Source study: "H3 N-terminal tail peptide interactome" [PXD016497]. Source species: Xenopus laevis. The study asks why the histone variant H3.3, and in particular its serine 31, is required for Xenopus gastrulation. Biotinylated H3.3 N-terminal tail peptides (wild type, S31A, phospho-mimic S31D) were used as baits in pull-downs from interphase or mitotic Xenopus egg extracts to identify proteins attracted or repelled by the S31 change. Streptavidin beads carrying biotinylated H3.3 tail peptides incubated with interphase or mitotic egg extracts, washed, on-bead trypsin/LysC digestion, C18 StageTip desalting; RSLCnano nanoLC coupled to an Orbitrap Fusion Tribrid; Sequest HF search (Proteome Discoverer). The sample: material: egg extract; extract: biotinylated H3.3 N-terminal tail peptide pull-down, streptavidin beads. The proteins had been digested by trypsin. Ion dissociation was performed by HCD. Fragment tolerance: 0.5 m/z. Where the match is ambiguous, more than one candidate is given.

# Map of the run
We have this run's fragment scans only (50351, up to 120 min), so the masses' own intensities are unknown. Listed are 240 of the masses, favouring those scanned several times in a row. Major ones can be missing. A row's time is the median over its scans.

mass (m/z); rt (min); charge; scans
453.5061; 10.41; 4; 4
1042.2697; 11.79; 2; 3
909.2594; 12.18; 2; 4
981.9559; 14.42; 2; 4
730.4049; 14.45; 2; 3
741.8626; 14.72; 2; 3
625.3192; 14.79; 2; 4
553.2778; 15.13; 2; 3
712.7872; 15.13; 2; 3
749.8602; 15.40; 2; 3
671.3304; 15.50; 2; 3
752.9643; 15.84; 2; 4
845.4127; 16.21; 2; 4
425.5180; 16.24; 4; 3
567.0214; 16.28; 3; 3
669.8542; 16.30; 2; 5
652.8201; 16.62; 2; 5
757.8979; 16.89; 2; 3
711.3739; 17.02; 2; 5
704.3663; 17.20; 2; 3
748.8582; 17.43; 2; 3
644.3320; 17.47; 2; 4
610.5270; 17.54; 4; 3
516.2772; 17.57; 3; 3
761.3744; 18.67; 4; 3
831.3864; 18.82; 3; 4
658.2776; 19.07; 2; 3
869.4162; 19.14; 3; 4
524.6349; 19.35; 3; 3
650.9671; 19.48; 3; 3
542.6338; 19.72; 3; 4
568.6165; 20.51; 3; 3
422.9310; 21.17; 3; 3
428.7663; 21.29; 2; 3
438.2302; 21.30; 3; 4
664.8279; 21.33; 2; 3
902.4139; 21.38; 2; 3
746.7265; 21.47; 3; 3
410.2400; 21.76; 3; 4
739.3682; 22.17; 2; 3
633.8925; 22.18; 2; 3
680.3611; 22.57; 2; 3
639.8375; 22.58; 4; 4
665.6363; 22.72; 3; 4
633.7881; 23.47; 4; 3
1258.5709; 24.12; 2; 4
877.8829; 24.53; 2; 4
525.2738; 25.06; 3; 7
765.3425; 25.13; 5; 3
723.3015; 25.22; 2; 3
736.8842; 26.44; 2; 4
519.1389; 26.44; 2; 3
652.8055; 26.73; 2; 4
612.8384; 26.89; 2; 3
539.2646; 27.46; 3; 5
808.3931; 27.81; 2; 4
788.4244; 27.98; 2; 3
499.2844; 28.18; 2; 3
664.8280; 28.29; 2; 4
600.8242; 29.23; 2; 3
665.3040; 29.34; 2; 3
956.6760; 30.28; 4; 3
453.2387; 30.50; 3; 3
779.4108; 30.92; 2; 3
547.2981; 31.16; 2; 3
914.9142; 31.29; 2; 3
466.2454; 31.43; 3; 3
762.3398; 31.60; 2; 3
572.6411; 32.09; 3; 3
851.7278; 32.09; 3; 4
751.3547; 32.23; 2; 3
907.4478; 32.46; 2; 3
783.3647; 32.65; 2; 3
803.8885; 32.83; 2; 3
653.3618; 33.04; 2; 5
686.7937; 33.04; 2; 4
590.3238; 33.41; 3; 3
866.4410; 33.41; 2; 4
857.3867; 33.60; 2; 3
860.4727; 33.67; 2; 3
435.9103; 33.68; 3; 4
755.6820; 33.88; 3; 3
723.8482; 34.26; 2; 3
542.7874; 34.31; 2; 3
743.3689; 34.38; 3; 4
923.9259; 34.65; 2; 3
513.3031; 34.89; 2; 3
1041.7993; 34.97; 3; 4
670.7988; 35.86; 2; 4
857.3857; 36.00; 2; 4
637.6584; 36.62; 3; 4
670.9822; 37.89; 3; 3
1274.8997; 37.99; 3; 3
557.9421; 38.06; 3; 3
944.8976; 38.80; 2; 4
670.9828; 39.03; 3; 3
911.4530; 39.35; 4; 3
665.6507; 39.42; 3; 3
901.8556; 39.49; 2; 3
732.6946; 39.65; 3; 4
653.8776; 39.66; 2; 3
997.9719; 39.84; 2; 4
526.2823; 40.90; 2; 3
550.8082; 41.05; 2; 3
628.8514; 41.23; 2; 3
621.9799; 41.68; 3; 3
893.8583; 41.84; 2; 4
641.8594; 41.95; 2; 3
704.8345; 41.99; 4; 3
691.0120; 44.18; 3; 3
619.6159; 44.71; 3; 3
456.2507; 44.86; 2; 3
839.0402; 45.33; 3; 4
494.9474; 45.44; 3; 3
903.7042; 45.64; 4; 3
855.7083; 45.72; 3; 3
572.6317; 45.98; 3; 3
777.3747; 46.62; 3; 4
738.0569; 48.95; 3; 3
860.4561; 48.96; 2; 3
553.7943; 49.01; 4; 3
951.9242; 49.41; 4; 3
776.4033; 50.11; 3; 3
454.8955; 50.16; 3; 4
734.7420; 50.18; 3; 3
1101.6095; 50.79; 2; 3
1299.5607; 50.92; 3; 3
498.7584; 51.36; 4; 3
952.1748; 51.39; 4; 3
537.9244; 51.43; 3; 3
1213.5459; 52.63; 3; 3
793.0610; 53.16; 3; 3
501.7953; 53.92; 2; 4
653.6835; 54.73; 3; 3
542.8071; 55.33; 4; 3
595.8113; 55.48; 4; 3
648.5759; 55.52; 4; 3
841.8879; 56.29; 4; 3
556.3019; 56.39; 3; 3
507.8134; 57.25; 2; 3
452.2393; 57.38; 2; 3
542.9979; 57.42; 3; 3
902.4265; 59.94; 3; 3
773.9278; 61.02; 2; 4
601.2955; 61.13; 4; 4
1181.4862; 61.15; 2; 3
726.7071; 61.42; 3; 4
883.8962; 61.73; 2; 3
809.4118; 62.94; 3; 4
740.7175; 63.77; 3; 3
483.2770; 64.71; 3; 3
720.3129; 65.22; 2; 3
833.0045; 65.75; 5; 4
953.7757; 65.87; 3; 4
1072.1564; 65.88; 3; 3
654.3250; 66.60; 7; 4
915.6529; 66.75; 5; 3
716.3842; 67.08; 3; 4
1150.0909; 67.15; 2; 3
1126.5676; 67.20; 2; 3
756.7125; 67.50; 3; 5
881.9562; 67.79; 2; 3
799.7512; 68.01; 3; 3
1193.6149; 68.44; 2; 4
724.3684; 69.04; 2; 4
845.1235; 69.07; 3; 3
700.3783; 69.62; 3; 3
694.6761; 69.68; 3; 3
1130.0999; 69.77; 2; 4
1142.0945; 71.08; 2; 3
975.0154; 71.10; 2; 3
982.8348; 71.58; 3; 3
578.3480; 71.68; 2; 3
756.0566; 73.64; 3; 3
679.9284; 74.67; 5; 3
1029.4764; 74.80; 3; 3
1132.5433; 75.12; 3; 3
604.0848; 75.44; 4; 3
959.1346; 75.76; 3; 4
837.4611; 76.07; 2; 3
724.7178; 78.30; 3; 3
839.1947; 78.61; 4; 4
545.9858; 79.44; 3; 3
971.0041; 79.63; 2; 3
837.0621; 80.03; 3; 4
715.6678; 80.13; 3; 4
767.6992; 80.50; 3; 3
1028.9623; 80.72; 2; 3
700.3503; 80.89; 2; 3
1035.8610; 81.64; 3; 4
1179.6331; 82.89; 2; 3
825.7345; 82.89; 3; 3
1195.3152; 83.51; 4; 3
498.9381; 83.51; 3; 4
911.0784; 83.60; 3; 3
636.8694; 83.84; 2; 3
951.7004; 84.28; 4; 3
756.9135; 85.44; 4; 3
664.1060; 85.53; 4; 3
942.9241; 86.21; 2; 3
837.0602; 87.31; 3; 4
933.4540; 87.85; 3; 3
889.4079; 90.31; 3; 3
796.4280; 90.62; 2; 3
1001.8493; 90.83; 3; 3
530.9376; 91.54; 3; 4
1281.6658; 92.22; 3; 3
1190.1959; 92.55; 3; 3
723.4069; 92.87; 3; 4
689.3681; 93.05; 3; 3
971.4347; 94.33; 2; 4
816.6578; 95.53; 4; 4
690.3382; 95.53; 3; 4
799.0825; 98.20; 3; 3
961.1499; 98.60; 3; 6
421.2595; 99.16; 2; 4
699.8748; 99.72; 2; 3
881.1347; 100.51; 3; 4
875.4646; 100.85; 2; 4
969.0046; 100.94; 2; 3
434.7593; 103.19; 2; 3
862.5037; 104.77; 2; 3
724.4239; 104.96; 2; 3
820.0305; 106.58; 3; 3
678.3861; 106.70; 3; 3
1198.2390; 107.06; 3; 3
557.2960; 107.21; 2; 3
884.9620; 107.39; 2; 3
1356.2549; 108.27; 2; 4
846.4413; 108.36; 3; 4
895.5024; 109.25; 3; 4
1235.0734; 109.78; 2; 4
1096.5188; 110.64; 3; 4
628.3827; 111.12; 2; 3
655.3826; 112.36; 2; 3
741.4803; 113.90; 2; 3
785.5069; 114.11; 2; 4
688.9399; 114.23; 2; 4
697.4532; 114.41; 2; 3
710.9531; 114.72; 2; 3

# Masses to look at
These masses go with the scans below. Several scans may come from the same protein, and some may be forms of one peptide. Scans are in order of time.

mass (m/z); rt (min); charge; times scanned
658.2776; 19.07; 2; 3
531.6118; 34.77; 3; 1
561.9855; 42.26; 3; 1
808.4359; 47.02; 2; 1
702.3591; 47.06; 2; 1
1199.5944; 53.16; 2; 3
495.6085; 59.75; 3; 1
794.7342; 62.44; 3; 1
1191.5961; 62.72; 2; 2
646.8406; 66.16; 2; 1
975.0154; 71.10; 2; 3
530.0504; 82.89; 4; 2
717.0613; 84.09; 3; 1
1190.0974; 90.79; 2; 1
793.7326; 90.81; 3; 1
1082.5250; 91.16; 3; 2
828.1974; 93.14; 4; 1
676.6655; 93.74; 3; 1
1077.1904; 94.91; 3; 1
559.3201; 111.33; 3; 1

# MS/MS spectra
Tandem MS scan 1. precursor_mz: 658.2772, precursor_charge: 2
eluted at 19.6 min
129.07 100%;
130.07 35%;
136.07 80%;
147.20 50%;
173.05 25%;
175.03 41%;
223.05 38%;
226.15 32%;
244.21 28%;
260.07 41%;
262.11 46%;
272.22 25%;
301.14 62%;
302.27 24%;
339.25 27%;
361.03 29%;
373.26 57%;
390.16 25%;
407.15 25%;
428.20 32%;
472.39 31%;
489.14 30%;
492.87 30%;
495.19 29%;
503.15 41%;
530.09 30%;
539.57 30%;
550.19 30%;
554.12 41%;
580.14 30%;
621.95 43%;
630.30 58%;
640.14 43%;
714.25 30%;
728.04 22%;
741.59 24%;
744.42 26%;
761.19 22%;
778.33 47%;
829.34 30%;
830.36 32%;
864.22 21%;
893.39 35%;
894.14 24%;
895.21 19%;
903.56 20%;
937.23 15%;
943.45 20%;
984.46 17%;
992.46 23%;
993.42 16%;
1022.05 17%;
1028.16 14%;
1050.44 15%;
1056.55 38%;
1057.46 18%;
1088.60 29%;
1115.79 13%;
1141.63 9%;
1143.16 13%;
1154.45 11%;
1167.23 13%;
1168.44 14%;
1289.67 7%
Call: DGSYDM(ox)QIQDK (99%)
Source protein: Methylcrotonoyl-CoA carboxylase subunit alpha, mitochondrial (mccc1.S, Q6GMB7)
Fragment ions: 129.07 is y1-H2O | 136.07 is Y immonium | 147.20 is y1 | 173.05 is b2 | 244.21 is y2-H2O | 260.07 is b3 | 262.11 is y2 | 390.16 is y3 | 503.15 is y4 | 778.33 is y6 | 893.39 is y7 | 1056.55 is y8 | 1057.46 is y8 isotope

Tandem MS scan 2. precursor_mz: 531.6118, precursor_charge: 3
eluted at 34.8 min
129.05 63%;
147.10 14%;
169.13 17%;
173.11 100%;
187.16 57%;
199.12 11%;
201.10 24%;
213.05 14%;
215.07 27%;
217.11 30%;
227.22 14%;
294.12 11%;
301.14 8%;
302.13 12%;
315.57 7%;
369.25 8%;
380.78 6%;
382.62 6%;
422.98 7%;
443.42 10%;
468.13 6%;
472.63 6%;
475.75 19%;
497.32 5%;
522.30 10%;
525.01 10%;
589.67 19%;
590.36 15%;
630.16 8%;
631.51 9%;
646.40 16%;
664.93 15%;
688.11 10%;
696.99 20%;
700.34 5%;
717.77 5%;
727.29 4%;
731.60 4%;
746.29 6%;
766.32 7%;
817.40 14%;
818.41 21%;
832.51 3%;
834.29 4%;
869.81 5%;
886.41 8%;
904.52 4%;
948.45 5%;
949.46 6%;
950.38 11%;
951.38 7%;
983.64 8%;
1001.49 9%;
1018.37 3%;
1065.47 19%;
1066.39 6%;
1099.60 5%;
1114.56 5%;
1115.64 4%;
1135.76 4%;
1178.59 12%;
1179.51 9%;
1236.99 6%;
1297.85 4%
Call: SLTLLDGENKVEM(ox)K (99%)
Source protein: Methylcrotonoyl-CoA carboxylase subunit alpha, mitochondrial (mccc1.S, Q6GMB7)
Fragment ions: 129.05 is y1-H2O | 147.10 is y1 | 173.11 is a2 | 201.10 is b2 | 294.12 is y2 | 302.13 is b3 | 382.62 is y6++ | 475.75 is y8++ | 522.30 is y4 | 589.67 is y10++ | 646.40 is y11++ | 696.99 is y12++ | 700.34 is b7 | 746.29 is y6-H2O | 950.38 is y8 | 951.38 is y8 isotope | 1065.47 is y9 | 1066.39 is y9 isotope | 1178.59 is y10 | 1179.51 is y10 isotope

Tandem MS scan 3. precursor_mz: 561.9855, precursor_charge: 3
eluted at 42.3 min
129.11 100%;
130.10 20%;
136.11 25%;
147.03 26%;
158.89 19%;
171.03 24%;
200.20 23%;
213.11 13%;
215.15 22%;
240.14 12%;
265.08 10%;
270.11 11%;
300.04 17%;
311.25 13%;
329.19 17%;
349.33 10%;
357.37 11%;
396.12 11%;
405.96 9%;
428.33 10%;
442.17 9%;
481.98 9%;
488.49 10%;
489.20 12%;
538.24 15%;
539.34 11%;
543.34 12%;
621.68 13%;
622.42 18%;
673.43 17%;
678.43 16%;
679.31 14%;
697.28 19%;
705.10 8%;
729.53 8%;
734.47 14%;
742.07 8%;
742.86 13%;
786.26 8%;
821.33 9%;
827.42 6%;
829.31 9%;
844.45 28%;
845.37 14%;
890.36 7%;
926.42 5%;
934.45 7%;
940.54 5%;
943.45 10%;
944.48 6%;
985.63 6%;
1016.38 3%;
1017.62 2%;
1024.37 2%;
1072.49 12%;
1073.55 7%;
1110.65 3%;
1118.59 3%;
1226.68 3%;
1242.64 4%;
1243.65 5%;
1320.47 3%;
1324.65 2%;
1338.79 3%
Call: AKELGLEVFHAGTALK (99%)
Source protein: Trifunctional purine biosynthetic protein adenosine-3 (gart.L, A0A1L8HCS3)
Fragment ions: 129.11 is y1-H2O | 147.03 is y1 | 200.20 is b2 | 311.25 is b3-H2O | 329.19 is b3 | 349.33 is y7++ | 396.12 is y11+++ | 442.17 is b4 | 489.20 is y5 | 543.34 is y6-NH3 | 621.68 is y12++ | 678.43 is y13++ | 697.28 is y7 | 742.86 is y14++ | 827.42 is y8-NH3 | 844.45 is y8 | 845.37 is y8 isotope | 926.42 is y9-NH3 | 943.45 is y9 | 944.48 is y9 isotope | 1072.49 is y10 | 1073.55 is y10 isotope | 1242.64 is y12 | 1338.79 is y13-NH3

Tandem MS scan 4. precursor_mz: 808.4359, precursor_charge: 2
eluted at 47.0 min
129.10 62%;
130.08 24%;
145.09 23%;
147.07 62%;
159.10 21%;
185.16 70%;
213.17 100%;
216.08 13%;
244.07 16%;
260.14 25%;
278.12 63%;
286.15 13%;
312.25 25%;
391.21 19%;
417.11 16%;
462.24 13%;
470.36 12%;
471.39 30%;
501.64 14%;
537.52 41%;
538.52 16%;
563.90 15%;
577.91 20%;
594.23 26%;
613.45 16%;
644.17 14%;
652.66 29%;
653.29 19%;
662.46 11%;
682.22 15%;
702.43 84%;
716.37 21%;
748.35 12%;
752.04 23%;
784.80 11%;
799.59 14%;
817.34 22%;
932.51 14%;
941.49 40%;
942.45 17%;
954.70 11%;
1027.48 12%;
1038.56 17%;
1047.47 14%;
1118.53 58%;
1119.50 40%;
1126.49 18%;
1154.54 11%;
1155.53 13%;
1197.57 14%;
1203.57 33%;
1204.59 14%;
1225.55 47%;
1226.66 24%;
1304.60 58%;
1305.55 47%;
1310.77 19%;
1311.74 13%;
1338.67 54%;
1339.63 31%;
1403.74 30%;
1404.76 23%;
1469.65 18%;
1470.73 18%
Call: LVVWGEDRQAALMK (99%)
Source protein: Methylcrotonoyl-CoA carboxylase subunit alpha, mitochondrial (mccc1.S, Q6GMB7)
Fragment ions: 129.10 is y1-H2O | 147.07 is y1 | 159.10 is W immonium | 185.16 is a2 | 213.17 is b2 | 260.14 is y2-H2O | 278.12 is y2 | 312.25 is b3 | 391.21 is y3 | 462.24 is y4 | 470.36 is a4 | 577.91 is b10++ | 613.45 is b11++ | 653.29 is y11++ | 702.43 is y12++ | 752.04 is y13++ | 799.59 is parent-H2O++ | 817.34 is y7 | 932.51 is y8 | 1118.53 is y10 | 1119.50 is y10 isotope | 1154.54 is b10 | 1197.57 is a11 | 1225.55 is b11 | 1226.66 is b11 isotope | 1304.60 is y11 | 1305.55 is y11 isotope | 1338.67 is b12 | 1339.63 is b12 isotope | 1403.74 is y12 | 1404.76 is y12 isotope | 1469.65 is b13 | 1470.73 is b13 isotope

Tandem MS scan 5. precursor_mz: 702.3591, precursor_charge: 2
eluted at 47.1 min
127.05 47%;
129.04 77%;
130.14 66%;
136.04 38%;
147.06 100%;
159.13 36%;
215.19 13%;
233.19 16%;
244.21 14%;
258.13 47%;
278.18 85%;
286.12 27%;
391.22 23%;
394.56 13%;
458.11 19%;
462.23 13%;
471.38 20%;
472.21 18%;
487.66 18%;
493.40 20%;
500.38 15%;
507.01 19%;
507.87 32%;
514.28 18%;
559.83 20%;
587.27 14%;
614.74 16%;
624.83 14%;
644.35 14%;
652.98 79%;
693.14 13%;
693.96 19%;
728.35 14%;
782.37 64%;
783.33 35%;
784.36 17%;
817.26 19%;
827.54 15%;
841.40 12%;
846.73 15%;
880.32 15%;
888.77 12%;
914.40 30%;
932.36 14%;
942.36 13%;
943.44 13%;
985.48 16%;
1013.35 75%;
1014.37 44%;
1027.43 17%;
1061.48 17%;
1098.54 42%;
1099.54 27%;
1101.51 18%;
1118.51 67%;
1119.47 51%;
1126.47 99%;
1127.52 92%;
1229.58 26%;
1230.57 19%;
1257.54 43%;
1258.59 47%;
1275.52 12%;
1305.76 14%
Compared with scan 4, this peptide measures about 212.15 Da lighter. The peaks in common include scan 4's y1, y2, y3, y4, y8, y10 and y11++. Moved by the same mass: scan 4's b10 to 942.36 (b8 here), b11 to 1013.35 (b9 here), b12 to 1126.47 (b10 here), b13 to 1257.54 (b11 here).
Call: VWGEDRQAALMK (99%)
Source protein: Methylcrotonoyl-CoA carboxylase subunit alpha, mitochondrial (mccc1.S, Q6GMB7)
Fragment ions: 129.04 is y1-H2O | 147.06 is y1 | 159.13 is W immonium | 258.13 is a2 | 278.18 is y2 | 286.12 is b2 | 391.22 is y3 | 462.23 is y4 | 472.21 is b4 | 559.83 is y10++ | 587.27 is b5 | 644.35 is y6-NH3 | 652.98 is y11++ | 693.14 is parent-H2O++ | 932.36 is y8 | 942.36 is b8 | 985.48 is a9 | 1013.35 is b9 | 1014.37 is b9 isotope | 1061.48 is y9 | 1101.51 is y10-NH3 | 1118.51 is y10 | 1119.47 is y10 isotope | 1126.47 is b10 | 1229.58 is a11 | 1257.54 is b11

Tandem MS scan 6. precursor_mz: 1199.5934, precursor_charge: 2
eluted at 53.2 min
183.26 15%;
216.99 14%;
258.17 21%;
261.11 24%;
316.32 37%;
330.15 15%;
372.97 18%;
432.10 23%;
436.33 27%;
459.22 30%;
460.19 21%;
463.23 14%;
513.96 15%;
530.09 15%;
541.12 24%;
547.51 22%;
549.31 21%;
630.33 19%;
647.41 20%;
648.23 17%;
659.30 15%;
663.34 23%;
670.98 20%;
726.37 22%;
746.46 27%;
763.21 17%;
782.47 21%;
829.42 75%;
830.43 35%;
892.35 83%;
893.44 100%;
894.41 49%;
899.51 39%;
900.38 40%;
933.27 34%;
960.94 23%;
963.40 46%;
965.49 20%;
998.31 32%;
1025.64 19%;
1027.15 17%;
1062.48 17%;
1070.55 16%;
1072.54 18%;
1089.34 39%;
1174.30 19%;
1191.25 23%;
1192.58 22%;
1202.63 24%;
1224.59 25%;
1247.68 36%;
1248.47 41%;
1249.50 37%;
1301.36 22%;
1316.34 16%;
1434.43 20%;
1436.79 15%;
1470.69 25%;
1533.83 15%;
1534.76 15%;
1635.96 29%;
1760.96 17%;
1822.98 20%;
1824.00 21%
Call: FLSEVSTTGTQGGAVAPM(ox)TGTIEK (90%)
Source protein: Methylcrotonoyl-CoA carboxylase subunit alpha, mitochondrial (mccc1.S, Q6GMB7)
Fragment ions: 258.17 is y2-H2O | 261.11 is b2 | 330.15 is b3-H2O | 459.22 is b4-H2O | 547.51 is y5 | 630.33 is y6-H2O | 663.34 is b6 | 746.46 is b7-H2O | 892.35 is y8 | 963.40 is y9 | 1062.48 is y10 | 1247.68 is y13 | 1248.47 is b13-NH3 | 1249.50 is b13-NH3 isotope | 1533.83 is y16 | 1534.76 is y16 isotope | 1822.98 is y19 | 1824.00 is y19 isotope

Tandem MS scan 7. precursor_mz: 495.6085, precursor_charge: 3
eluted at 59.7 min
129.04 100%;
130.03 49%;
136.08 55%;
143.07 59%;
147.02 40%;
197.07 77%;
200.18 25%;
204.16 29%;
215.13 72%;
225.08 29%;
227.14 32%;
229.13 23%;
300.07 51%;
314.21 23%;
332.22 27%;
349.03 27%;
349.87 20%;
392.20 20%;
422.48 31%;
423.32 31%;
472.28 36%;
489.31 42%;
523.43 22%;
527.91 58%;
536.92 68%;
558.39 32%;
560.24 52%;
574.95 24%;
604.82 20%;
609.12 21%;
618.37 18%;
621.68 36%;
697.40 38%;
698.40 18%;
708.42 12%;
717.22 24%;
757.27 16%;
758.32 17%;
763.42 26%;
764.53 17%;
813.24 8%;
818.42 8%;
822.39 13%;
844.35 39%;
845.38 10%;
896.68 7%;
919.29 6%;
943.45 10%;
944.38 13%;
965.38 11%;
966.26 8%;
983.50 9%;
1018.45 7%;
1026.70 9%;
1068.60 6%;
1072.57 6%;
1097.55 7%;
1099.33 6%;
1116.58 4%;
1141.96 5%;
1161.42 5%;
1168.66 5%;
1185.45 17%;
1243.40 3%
Against scan 3, this peptide measures about 199.13 Da lighter. Recurring here: scan 3's y1, y5, y7, y7++, y8, y9, y10 and y12++.
Call: ELGLEVFHAGTALK (99%)
Source protein: Trifunctional purine biosynthetic protein adenosine-3 (gart.L, A0A1L8HCS3)
Fragment ions: 129.04 is y1-H2O | 147.02 is y1 | 215.13 is a2 | 225.08 is b2-H2O | 300.07 is b3 | 314.21 is y3-NH3 | 349.03 is y7++ | 422.48 is y8++ | 472.28 is y9++ | 489.31 is y5 | 536.92 is y10++ | 560.24 is y6 | 621.68 is y12++ | 697.40 is y7 | 698.40 is y7 isotope | 844.35 is y8 | 845.38 is y8 isotope | 943.45 is y9 | 1072.57 is y10 | 1185.45 is y11

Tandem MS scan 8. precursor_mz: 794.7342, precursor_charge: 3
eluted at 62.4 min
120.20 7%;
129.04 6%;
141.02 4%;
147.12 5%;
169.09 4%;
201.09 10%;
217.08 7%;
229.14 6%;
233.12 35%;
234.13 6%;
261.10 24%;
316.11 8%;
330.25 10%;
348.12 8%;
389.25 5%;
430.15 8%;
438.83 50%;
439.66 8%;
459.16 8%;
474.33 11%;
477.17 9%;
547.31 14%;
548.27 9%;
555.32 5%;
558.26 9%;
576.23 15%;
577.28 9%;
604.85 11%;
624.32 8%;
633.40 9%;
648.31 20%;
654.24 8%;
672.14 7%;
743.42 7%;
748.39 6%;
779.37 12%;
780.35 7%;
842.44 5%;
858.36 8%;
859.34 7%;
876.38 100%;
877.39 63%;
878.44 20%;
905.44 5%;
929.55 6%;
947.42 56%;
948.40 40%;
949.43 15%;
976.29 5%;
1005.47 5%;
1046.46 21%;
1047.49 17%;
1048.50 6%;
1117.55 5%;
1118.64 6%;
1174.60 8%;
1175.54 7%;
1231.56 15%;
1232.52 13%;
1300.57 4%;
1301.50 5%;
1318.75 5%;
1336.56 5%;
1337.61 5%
Compared with scan 6, the neutral mass is about 15.99 Da lighter. The peaks in common include that scan's b2 and y5. Moved by the same mass: scan 6's y8 to 876.38, y9 to 947.42, y10 to 1046.46, y13 to 1231.56.
Call: FLSEVSTTGTQGGAVAPMTGTIEK (99%)
Source protein: Methylcrotonoyl-CoA carboxylase subunit alpha, mitochondrial (mccc1.S, Q6GMB7)
Fragment ions: 129.04 is y1-H2O | 147.12 is y1 | 233.12 is a2 | 261.10 is b2 | 348.12 is b3 | 389.25 is y3 | 438.83 is y8++ | 459.16 is b4-H2O | 474.33 is y9++ | 477.17 is b4 | 547.31 is y5 | 558.26 is b5-H2O | 576.23 is b5 | 604.85 is b12++ | 624.32 is b13-H2O++ | 633.40 is b13++ | 648.31 is y6 | 779.37 is y7 | 780.35 is y7 isotope | 858.36 is y8-H2O | 876.38 is y8 | 877.39 is y8 isotope | 947.42 is y9 | 948.40 is y9 isotope | 1005.47 is b10-H2O | 1046.46 is y10 | 1047.49 is y10 isotope | 1117.55 is y11 | 1174.60 is y12 | 1175.54 is y12 isotope | 1231.56 is y13 | 1232.52 is y13 isotope | 1336.56 is b14 | 1337.61 is b14 isotope

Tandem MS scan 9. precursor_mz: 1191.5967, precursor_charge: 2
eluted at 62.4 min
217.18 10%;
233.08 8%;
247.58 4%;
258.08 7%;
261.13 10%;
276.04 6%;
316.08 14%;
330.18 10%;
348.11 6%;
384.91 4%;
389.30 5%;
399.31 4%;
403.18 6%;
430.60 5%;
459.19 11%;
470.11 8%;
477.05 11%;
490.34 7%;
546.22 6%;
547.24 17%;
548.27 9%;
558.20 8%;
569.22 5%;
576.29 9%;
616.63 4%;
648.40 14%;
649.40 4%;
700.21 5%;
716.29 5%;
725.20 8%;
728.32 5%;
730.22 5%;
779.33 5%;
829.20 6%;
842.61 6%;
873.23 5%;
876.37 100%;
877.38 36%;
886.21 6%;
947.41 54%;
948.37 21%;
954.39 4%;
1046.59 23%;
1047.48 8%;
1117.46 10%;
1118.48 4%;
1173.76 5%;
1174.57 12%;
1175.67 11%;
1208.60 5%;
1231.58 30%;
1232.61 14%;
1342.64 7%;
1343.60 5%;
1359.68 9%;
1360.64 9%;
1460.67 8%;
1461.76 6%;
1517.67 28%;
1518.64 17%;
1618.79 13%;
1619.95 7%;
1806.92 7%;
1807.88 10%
Same neutral mass as scan 8, in a different charge state and at about the same time. Recurring here: scan 8's y6, y7, y8, y9, y10, y11, y12 and y13.
Call: FLSEVSTTGTQGGAVAPMTGTIEK (99%)
Source protein: Methylcrotonoyl-CoA carboxylase subunit alpha, mitochondrial (mccc1.S, Q6GMB7)
Fragment ions: 233.08 is a2 | 258.08 is y2-H2O | 261.13 is b2 | 276.04 is y2 | 330.18 is b3-H2O | 348.11 is b3 | 389.30 is y3 | 459.19 is b4-H2O | 477.05 is b4 | 490.34 is y4 | 547.24 is y5 | 558.20 is b5-H2O | 576.29 is b5 | 648.40 is y6 | 649.40 is y6 isotope | 779.33 is y7 | 876.37 is y8 | 877.38 is y8 isotope | 947.41 is y9 | 948.37 is y9 isotope | 1046.59 is y10 | 1047.48 is y10 isotope | 1117.46 is y11 | 1118.48 is y11 isotope | 1174.57 is y12 | 1175.67 is y12 isotope | 1208.60 is b12 | 1231.58 is y13 | 1232.61 is y13 isotope | 1342.64 is y14-NH3 | 1343.60 is y14-NH3 isotope | 1359.68 is y14 | 1360.64 is y14 isotope | 1460.67 is y15 | 1461.76 is y15 isotope | 1517.67 is y16 | 1518.64 is y16 isotope | 1618.79 is y17 | 1619.95 is y17 isotope | 1806.92 is y19 | 1807.88 is a19

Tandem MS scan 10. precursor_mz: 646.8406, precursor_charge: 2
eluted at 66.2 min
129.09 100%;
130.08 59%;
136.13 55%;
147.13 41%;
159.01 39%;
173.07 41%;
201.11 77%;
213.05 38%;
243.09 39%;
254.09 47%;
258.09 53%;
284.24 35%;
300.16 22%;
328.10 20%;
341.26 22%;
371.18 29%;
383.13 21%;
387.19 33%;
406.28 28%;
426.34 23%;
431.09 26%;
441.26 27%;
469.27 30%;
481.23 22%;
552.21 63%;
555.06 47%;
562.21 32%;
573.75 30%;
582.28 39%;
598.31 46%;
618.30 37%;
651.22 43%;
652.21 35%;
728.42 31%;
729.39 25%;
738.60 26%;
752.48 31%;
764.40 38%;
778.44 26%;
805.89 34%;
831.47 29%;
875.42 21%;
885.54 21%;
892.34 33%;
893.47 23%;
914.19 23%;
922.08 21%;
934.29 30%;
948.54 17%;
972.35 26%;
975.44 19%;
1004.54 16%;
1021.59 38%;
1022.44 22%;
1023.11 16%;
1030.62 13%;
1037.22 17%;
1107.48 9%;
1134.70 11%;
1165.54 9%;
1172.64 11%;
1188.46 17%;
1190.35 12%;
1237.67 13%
Call: ASLEQLVFEEK (99%)
Source protein: Rab GTPase-binding effector protein 1 (rabep1.L, A0A8J0UEB8)
Fragment ions: 129.09 is y1-H2O | 147.13 is y1 | 159.01 is b2 | 254.09 is b3-H2O | 383.13 is b4-H2O | 552.21 is y4 | 651.22 is y5 | 764.40 is y6 | 875.42 is y7-NH3 | 892.34 is y7 | 893.47 is y7 isotope | 1021.59 is y8 | 1022.44 is y8 isotope | 1134.70 is y9

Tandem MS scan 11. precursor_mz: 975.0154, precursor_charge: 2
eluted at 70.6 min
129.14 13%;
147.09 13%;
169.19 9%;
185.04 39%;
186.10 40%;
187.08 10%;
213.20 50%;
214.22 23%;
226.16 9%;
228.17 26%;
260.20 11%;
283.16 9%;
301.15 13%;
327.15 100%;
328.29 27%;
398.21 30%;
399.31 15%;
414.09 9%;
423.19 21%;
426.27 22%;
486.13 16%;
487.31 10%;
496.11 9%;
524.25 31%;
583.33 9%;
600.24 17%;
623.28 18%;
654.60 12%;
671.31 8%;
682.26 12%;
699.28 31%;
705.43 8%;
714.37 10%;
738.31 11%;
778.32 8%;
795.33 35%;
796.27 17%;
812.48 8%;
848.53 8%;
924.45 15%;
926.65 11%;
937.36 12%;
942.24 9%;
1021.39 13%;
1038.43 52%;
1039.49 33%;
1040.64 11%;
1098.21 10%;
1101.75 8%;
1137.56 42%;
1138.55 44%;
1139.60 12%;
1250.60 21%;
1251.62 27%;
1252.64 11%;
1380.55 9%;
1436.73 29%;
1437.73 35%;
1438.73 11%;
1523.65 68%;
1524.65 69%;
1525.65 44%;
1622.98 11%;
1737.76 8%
Call: VLNVSGELVNEGDVTYIK (99%)
Source protein: Methylcrotonoyl-CoA carboxylase subunit alpha, mitochondrial (mccc1.S, Q6GMB7)
Fragment ions: 129.14 is y1-H2O | 147.09 is y1 | 185.04 is a2 | 213.20 is b2 | 260.20 is y2 | 327.15 is b3 | 398.21 is a4 | 423.19 is y3 | 426.27 is b4 | 496.11 is b5-NH3 | 524.25 is y4 | 623.28 is y5 | 671.31 is a7 | 682.26 is b7-NH3 | 699.28 is b7 | 738.31 is y6 | 778.32 is y7-NH3 | 795.33 is y7 | 796.27 is y7 isotope | 812.48 is b8 | 924.45 is y8 | 1021.39 is y9-NH3 | 1038.43 is y9 | 1039.49 is y9 isotope | 1137.56 is y10 | 1250.60 is y11 | 1436.73 is y13 | 1523.65 is y14 | 1524.65 is y14 isotope

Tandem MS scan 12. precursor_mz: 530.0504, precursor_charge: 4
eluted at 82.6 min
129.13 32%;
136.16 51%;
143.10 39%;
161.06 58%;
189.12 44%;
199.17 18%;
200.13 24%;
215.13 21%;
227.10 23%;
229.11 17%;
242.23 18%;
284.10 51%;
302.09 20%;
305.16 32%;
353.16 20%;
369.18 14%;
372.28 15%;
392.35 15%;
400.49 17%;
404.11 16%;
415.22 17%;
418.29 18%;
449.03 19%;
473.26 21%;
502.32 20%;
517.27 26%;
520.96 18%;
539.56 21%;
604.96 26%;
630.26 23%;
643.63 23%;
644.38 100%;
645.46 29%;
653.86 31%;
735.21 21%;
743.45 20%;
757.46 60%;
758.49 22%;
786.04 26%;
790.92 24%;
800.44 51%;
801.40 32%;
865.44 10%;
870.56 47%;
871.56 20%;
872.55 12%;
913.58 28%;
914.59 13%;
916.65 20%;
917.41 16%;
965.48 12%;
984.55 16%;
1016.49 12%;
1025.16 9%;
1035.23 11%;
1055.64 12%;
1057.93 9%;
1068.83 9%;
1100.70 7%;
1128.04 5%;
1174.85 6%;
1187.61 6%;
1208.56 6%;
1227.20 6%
Call: STPREFLCQAALGLILKEK (99%)
Source protein: Methylcrotonoyl-CoA carboxylase subunit alpha, mitochondrial (mccc1.S, Q6GMB7)
Fragment ions: 129.13 is y1-H2O | 161.06 is a2 | 189.12 is b2 | 372.28 is y6++ | 404.11 is y3 | 517.27 is y4 | 630.26 is y5 | 643.63 is y12++ or y17+++ | 743.45 is y6 | 800.44 is y7 | 801.40 is y7 isotope | 913.58 is y8 | 914.59 is y8 isotope | 916.65 is y16++ | 965.48 is y17++ | 984.55 is y9 | 1055.64 is y10 | 1187.61 is b11-NH3

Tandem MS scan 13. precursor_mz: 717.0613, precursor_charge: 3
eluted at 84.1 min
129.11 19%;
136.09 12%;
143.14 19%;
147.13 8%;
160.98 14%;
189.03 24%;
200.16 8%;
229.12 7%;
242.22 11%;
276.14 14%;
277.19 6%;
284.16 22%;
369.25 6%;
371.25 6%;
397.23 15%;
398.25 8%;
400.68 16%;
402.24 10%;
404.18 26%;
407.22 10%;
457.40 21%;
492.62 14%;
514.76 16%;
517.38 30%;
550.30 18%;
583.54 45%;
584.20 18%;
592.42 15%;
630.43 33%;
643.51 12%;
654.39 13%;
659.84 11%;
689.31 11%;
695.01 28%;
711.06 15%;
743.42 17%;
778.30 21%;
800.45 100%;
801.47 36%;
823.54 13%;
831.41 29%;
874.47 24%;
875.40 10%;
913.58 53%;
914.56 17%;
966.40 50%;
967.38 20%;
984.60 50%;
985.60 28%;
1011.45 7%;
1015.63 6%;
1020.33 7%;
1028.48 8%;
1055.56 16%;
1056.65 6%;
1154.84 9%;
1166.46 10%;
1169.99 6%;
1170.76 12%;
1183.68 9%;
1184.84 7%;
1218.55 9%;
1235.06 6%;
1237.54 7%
Compared with scan 12, the neutral mass is about 31.99 Da heavier. Recurring here: scan 12's y3, y4, y5, y6, y7, y8, y9 and y10.
Call: STPREFLC(diox)QAALGLILKEK (90%)
Source protein: Methylcrotonoyl-CoA carboxylase subunit alpha, mitochondrial (mccc1.S, Q6GMB7)
Fragment ions: 129.11 is y1-H2O | 147.13 is y1 | 160.98 is a2 | 189.03 is b2 | 276.14 is y2 | 404.18 is y3 | 457.40 is y8++ | 517.38 is y4 | 583.54 is b10++ | 592.42 is y11++ | 630.43 is y5 | 654.39 is y17+++ | 659.84 is y12++ | 695.01 is b13-H2O++ | 711.06 is parent-H2O+++ | 743.42 is y6 | 800.45 is y7 | 801.47 is y7 isotope | 831.41 is b7 | 913.58 is y8 | 914.56 is y8 isotope | 966.40 is b8 | 967.38 is b8 isotope | 984.60 is y9 | 985.60 is y9 isotope | 1055.56 is y10 | 1056.65 is y10 isotope | 1183.68 is y11 | 1184.84 is y11 isotope | 1218.55 is b11-H2O

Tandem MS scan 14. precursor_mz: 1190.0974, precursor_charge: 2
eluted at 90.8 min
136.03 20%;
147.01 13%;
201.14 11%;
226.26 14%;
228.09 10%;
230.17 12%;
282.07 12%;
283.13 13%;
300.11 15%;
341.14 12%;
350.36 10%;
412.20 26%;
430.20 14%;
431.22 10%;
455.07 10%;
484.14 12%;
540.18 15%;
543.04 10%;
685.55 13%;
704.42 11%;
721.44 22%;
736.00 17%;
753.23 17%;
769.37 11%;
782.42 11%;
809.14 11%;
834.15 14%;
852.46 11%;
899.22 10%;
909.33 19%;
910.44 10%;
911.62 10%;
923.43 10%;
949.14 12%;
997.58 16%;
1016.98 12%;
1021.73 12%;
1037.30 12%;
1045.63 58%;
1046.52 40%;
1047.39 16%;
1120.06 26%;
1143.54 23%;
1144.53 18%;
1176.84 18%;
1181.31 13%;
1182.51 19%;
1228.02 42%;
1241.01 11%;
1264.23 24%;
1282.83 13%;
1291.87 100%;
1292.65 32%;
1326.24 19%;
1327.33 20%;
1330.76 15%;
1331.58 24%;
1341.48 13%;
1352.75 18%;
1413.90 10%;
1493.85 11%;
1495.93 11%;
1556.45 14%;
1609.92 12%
Call: SAAAEVNQDYGLDPNISNFIIK (90%)
Source protein: Fumarate hydratase, mitochondrial (LOC108705582, A0A8J1KT42)
Fragment ions: 136.03 is Y immonium | 147.01 is y1 | 230.17 is b3 | 283.13 is b4-H2O | 412.20 is b5-H2O | 430.20 is b5 | 704.42 is y6-NH3 | 721.44 is y6 | 753.23 is b8-H2O | 1045.63 is y9 | 1046.52 is y9 isotope | 1143.54 is y10-NH3 | 1144.53 is y10-NH3 isotope | 1181.31 is parent-H2O++ | 1330.76 is y12 | 1493.85 is y13

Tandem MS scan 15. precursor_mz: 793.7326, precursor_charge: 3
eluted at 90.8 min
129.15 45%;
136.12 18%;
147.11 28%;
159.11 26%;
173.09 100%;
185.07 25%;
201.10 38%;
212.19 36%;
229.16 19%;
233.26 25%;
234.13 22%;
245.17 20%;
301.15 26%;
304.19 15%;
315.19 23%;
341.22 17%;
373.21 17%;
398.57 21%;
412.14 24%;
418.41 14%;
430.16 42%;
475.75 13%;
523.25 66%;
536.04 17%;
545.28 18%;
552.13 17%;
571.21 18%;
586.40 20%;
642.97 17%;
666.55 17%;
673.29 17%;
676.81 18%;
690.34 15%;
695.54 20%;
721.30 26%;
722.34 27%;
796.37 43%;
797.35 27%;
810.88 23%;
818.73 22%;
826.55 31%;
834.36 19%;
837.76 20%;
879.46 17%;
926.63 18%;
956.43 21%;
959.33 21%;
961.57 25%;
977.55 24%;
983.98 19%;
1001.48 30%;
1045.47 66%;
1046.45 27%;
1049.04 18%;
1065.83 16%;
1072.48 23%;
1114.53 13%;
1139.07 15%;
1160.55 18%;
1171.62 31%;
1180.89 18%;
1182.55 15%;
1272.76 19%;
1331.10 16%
Same neutral mass as scan 14, in a different charge state and at about the same time. Recurring here: scan 14's b5, y1, y6 and y9.
Call: SAAAEVNQDYGLDPNISNFIIK (99%)
Source protein: Fumarate hydratase, mitochondrial (LOC108705582, A0A8J1KT42)
Fragment ions: 129.15 is y1-H2O | 136.12 is Y immonium | 147.11 is y1 | 159.11 is b2 | 212.19 is b3-H2O | 301.15 is b4 | 373.21 is y3 | 412.14 is b5-H2O | 430.16 is b5 | 523.25 is y9++ | 721.30 is y6 | 834.36 is y7 | 1045.47 is y9 | 1046.45 is y9 isotope | 1160.55 is y10

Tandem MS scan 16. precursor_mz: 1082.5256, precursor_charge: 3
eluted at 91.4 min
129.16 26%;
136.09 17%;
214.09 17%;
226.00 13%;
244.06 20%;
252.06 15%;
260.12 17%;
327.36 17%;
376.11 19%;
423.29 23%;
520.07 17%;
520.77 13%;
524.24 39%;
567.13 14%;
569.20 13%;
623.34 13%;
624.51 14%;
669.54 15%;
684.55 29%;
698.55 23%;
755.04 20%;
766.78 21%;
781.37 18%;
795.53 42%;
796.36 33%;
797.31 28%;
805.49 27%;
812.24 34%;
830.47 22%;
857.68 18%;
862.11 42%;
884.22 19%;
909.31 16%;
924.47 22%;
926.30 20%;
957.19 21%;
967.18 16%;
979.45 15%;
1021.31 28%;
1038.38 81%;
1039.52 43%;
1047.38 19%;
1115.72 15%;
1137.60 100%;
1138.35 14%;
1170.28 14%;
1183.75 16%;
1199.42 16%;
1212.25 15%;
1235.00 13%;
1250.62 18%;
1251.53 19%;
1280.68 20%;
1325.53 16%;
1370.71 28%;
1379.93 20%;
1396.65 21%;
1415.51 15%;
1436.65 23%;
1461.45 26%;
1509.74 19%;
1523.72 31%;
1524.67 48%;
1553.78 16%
Relative to scan 11, the neutral mass is about 1296.54 Da heavier. Shared peaks include scan 11's y5, y7, y8, y9, y10, y11, y13 and y14. Moved by the same mass: that scan's b2 to 1509.74 (b13 here).
Call: DGSYDM(ox)QIQDKVLNVSGELVNEGDVTYIK (99%)
Source protein: Methylcrotonoyl-CoA carboxylase subunit alpha, mitochondrial (mccc1.S, Q6GMB7)
Fragment ions: 129.16 is y1-H2O | 136.09 is Y immonium | 260.12 is y2 or b3 | 423.29 is y3 | 520.07 is y9++ or b5-H2O | 524.24 is y4 | 623.34 is y5 | 795.53 is y7 | 812.24 is y15++ or b14++ | 862.11 is b15++ | 909.31 is b8-NH3 | 924.47 is y8 | 926.30 is b8 | 1038.38 is y9 | 1039.52 is y9 isotope | 1137.60 is y10 | 1250.62 is y11 | 1379.93 is y12 | 1396.65 is b12 | 1436.65 is y13 | 1509.74 is b13 | 1523.72 is y14

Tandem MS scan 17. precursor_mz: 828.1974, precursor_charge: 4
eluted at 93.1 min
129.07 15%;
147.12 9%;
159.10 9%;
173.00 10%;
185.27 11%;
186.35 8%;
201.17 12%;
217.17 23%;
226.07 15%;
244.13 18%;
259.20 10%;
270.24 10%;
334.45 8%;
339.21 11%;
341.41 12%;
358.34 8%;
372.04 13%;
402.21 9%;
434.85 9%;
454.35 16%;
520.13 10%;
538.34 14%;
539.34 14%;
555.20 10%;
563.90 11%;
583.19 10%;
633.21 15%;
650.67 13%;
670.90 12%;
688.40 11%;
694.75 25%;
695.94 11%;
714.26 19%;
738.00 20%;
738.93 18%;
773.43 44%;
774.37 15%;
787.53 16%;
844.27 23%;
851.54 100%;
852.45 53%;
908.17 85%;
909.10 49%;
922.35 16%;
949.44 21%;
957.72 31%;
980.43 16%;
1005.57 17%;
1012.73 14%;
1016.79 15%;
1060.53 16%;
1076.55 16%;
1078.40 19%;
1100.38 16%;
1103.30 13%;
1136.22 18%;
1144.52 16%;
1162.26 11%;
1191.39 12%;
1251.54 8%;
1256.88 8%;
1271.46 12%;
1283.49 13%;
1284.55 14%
Call: MLPQLDTIQAGDLVIGVASSGVHSNGFSLVRK (90%)
Source protein: Trifunctional purine biosynthetic protein adenosine-3 (gart.L, A0A1L8HCS3)
Fragment ions: 129.07 is y1-H2O | 147.12 is y1 | 217.17 is a2 | 402.21 is y3 | 583.19 is b5 | 738.00 is y14++ | 773.43 is y15++ | 851.54 is y17++ | 908.17 is y18++ | 957.72 is y19++ | 1060.53 is y31+++ | 1100.38 is y22++ | 1144.52 is y10 | 1283.49 is b12

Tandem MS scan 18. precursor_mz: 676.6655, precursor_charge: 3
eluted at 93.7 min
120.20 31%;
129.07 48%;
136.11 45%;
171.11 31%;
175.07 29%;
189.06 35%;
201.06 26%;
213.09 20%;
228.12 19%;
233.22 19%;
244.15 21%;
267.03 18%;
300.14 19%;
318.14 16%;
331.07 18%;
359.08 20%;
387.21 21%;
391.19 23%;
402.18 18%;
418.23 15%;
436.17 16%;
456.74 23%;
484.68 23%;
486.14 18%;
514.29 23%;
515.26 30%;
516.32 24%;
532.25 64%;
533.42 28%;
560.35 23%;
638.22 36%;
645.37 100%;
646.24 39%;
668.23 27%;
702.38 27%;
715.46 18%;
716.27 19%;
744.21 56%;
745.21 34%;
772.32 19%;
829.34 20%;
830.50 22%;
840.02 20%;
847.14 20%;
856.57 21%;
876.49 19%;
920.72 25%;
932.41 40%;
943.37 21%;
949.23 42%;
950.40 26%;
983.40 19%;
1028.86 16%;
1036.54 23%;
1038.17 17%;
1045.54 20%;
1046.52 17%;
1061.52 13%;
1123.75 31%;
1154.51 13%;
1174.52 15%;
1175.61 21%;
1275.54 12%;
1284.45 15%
Call: MGFNEFKELGMVINGWR (99%)
Source protein: EF-hand domain-containing protein (XELAEV_18032951mg, A0A974CIN3)
Fragment ions: 120.20 is F immonium | 171.11 is b2-H2O | 175.07 is y1 | 189.06 is b2 | 318.14 is b3-H2O | 418.23 is y3 | 532.25 is y4 | 533.42 is y4 isotope | 645.37 is y5 | 646.24 is y5 isotope | 744.21 is y6 | 745.21 is y6 isotope | 847.14 is y14++ | 920.72 is y15++ | 932.41 is y8 | 949.23 is y16++ | 983.40 is b8 | 1045.54 is y9 | 1174.52 is y10 | 1284.45 is b11

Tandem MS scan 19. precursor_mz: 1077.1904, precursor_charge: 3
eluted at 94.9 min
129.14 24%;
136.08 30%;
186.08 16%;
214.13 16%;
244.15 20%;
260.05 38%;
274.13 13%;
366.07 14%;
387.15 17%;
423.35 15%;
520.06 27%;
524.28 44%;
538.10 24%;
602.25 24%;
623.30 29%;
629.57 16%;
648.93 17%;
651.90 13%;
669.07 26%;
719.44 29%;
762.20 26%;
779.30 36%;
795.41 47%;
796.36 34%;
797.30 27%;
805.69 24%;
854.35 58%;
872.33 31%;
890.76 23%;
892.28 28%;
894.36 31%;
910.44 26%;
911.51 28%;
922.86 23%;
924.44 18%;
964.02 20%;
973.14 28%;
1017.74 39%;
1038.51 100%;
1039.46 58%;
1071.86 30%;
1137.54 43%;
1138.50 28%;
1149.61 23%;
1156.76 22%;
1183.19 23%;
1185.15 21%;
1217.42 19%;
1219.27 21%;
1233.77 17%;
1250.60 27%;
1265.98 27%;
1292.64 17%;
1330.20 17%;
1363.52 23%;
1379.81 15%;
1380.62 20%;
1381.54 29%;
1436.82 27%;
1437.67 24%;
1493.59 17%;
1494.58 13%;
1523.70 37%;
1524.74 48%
Against scan 16, the neutral mass is about 16.01 Da lighter. Recurring here: that scan's y7, y8, y9, y10, y11, y12, y13 and y14. Shifted by that mass, divided by the ion's charge: scan 16's b8 to 910.44, b12 to 1380.62, b13 to 1493.59, b15++ to 854.35.
Call: DGSYDMQIQDKVLNVSGELVNEGDVTYIK (99%)
Source protein: Methylcrotonoyl-CoA carboxylase subunit alpha, mitochondrial (mccc1.S, Q6GMB7)
Fragment ions: 129.14 is y1-H2O | 136.08 is Y immonium | 260.05 is b3 | 423.35 is y3 | 524.28 is y4 | 538.10 is b5 | 623.30 is y5 | 669.07 is b6 | 762.20 is y14++ | 779.30 is b7-H2O | 795.41 is y7 | 854.35 is b15++ | 892.28 is b8-H2O | 910.44 is b8 | 924.44 is y8 | 1038.51 is y9 | 1039.46 is y9 isotope | 1137.54 is y10 | 1138.50 is y10 isotope | 1217.42 is y22++ | 1250.60 is y11 | 1363.52 is b12-NH3 | 1379.81 is y12 | 1380.62 is b12 | 1436.82 is y13 | 1437.67 is y13 isotope | 1493.59 is b13 | 1494.58 is b13 isotope | 1523.70 is y14

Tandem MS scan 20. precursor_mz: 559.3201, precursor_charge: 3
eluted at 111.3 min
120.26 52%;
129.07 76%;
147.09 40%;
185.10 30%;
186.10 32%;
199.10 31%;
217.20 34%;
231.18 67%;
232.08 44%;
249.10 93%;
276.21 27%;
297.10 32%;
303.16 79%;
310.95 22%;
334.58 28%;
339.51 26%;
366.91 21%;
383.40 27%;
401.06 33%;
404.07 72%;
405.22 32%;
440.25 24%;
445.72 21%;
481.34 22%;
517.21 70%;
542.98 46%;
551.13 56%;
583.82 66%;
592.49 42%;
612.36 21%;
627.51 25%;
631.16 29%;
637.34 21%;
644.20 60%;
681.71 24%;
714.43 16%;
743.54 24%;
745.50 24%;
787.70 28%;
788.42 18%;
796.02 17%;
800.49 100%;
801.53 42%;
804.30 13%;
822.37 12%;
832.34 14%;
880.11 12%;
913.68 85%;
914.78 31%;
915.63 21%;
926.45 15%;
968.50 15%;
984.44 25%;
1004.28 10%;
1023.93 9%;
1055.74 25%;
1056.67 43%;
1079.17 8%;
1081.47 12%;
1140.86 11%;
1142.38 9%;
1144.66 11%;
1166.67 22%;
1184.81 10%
Against scan 12, the neutral mass is about 441.23 Da lighter. Recurring here: that scan's y3, y4, y6, y7, y8, y9 and y10.
Call: EFLCQAALGLILKEK (99%)
Source protein: Methylcrotonoyl-CoA carboxylase subunit alpha, mitochondrial (mccc1.S, Q6GMB7)
Fragment ions: 120.26 is F immonium | 129.07 is y1-H2O | 147.09 is y1 | 249.10 is a2 | 276.21 is y2 | 401.06 is y7++ | 404.07 is y3 | 517.21 is y4 | 592.49 is y11++ | 612.36 is y5-H2O | 637.34 is b12++ | 644.20 is y12++ | 743.54 is y6 | 800.49 is y7 | 801.53 is y7 isotope | 913.68 is y8 | 914.78 is y8 isotope | 984.44 is y9 | 1055.74 is y10 | 1166.67 is y11-NH3

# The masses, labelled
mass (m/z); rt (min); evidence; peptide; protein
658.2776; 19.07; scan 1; DGSYDM(ox)QIQDK; mccc1.S
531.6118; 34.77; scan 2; SLTLLDGENKVEM(ox)K; mccc1.S
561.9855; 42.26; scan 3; AKELGLEVFHAGTALK; gart.L
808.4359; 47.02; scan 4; LVVWGEDRQAALMK; mccc1.S
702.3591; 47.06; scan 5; VWGEDRQAALMK; mccc1.S
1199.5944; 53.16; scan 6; FLSEVSTTGTQGGAVAPM(ox)TGTIEK; mccc1.S
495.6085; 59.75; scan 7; ELGLEVFHAGTALK; gart.L
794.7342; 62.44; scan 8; FLSEVSTTGTQGGAVAPMTGTIEK; mccc1.S
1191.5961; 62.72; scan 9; FLSEVSTTGTQGGAVAPMTGTIEK; mccc1.S
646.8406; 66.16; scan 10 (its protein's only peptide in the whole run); ASLEQLVFEEK; rabep1.L (rests on one peptide)
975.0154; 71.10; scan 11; VLNVSGELVNEGDVTYIK; mccc1.S
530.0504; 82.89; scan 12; STPREFLCQAALGLILKEK; mccc1.S
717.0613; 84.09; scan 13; STPREFLC(diox)QAALGLILKEK; mccc1.S
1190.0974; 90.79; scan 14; SAAAEVNQDYGLDPNISNFIIK; Fumarate hydratase, mitochondrial (A0A8J1KT42)
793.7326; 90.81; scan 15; SAAAEVNQDYGLDPNISNFIIK; Fumarate hydratase, mitochondrial (A0A8J1KT42)
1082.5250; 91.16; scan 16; DGSYDM(ox)QIQDKVLNVSGELVNEGDVTYIK; mccc1.S
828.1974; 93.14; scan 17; MLPQLDTIQAGDLVIGVASSGVHSNGFSLVRK; gart.L
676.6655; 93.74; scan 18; MGFNEFKELGMVINGWR; EF-hand domain-containing protein (A0A974CIN3)
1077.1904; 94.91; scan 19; DGSYDMQIQDKVLNVSGELVNEGDVTYIK; mccc1.S
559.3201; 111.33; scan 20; EFLCQAALGLILKEK; mccc1.S

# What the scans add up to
- Scans 1, 2, 4, 5, 6, 8, 9, 11, 12, 13, 16, 19 and 20: 9 peptides of Methylcrotonoyl-CoA carboxylase subunit alpha, mitochondrial (mccc1.S, Q6GMB7). These scans cover residues 431-444, 496-514, 546-559, 565-593 and 630-653 of its 716 residues.
- Scans 3, 7 and 17: 3 peptides of Trifunctional purine biosynthetic protein adenosine-3 (gart.L, A0A1L8HCS3). These scans cover residues 360-375 and 598-629 of its 1013 residues.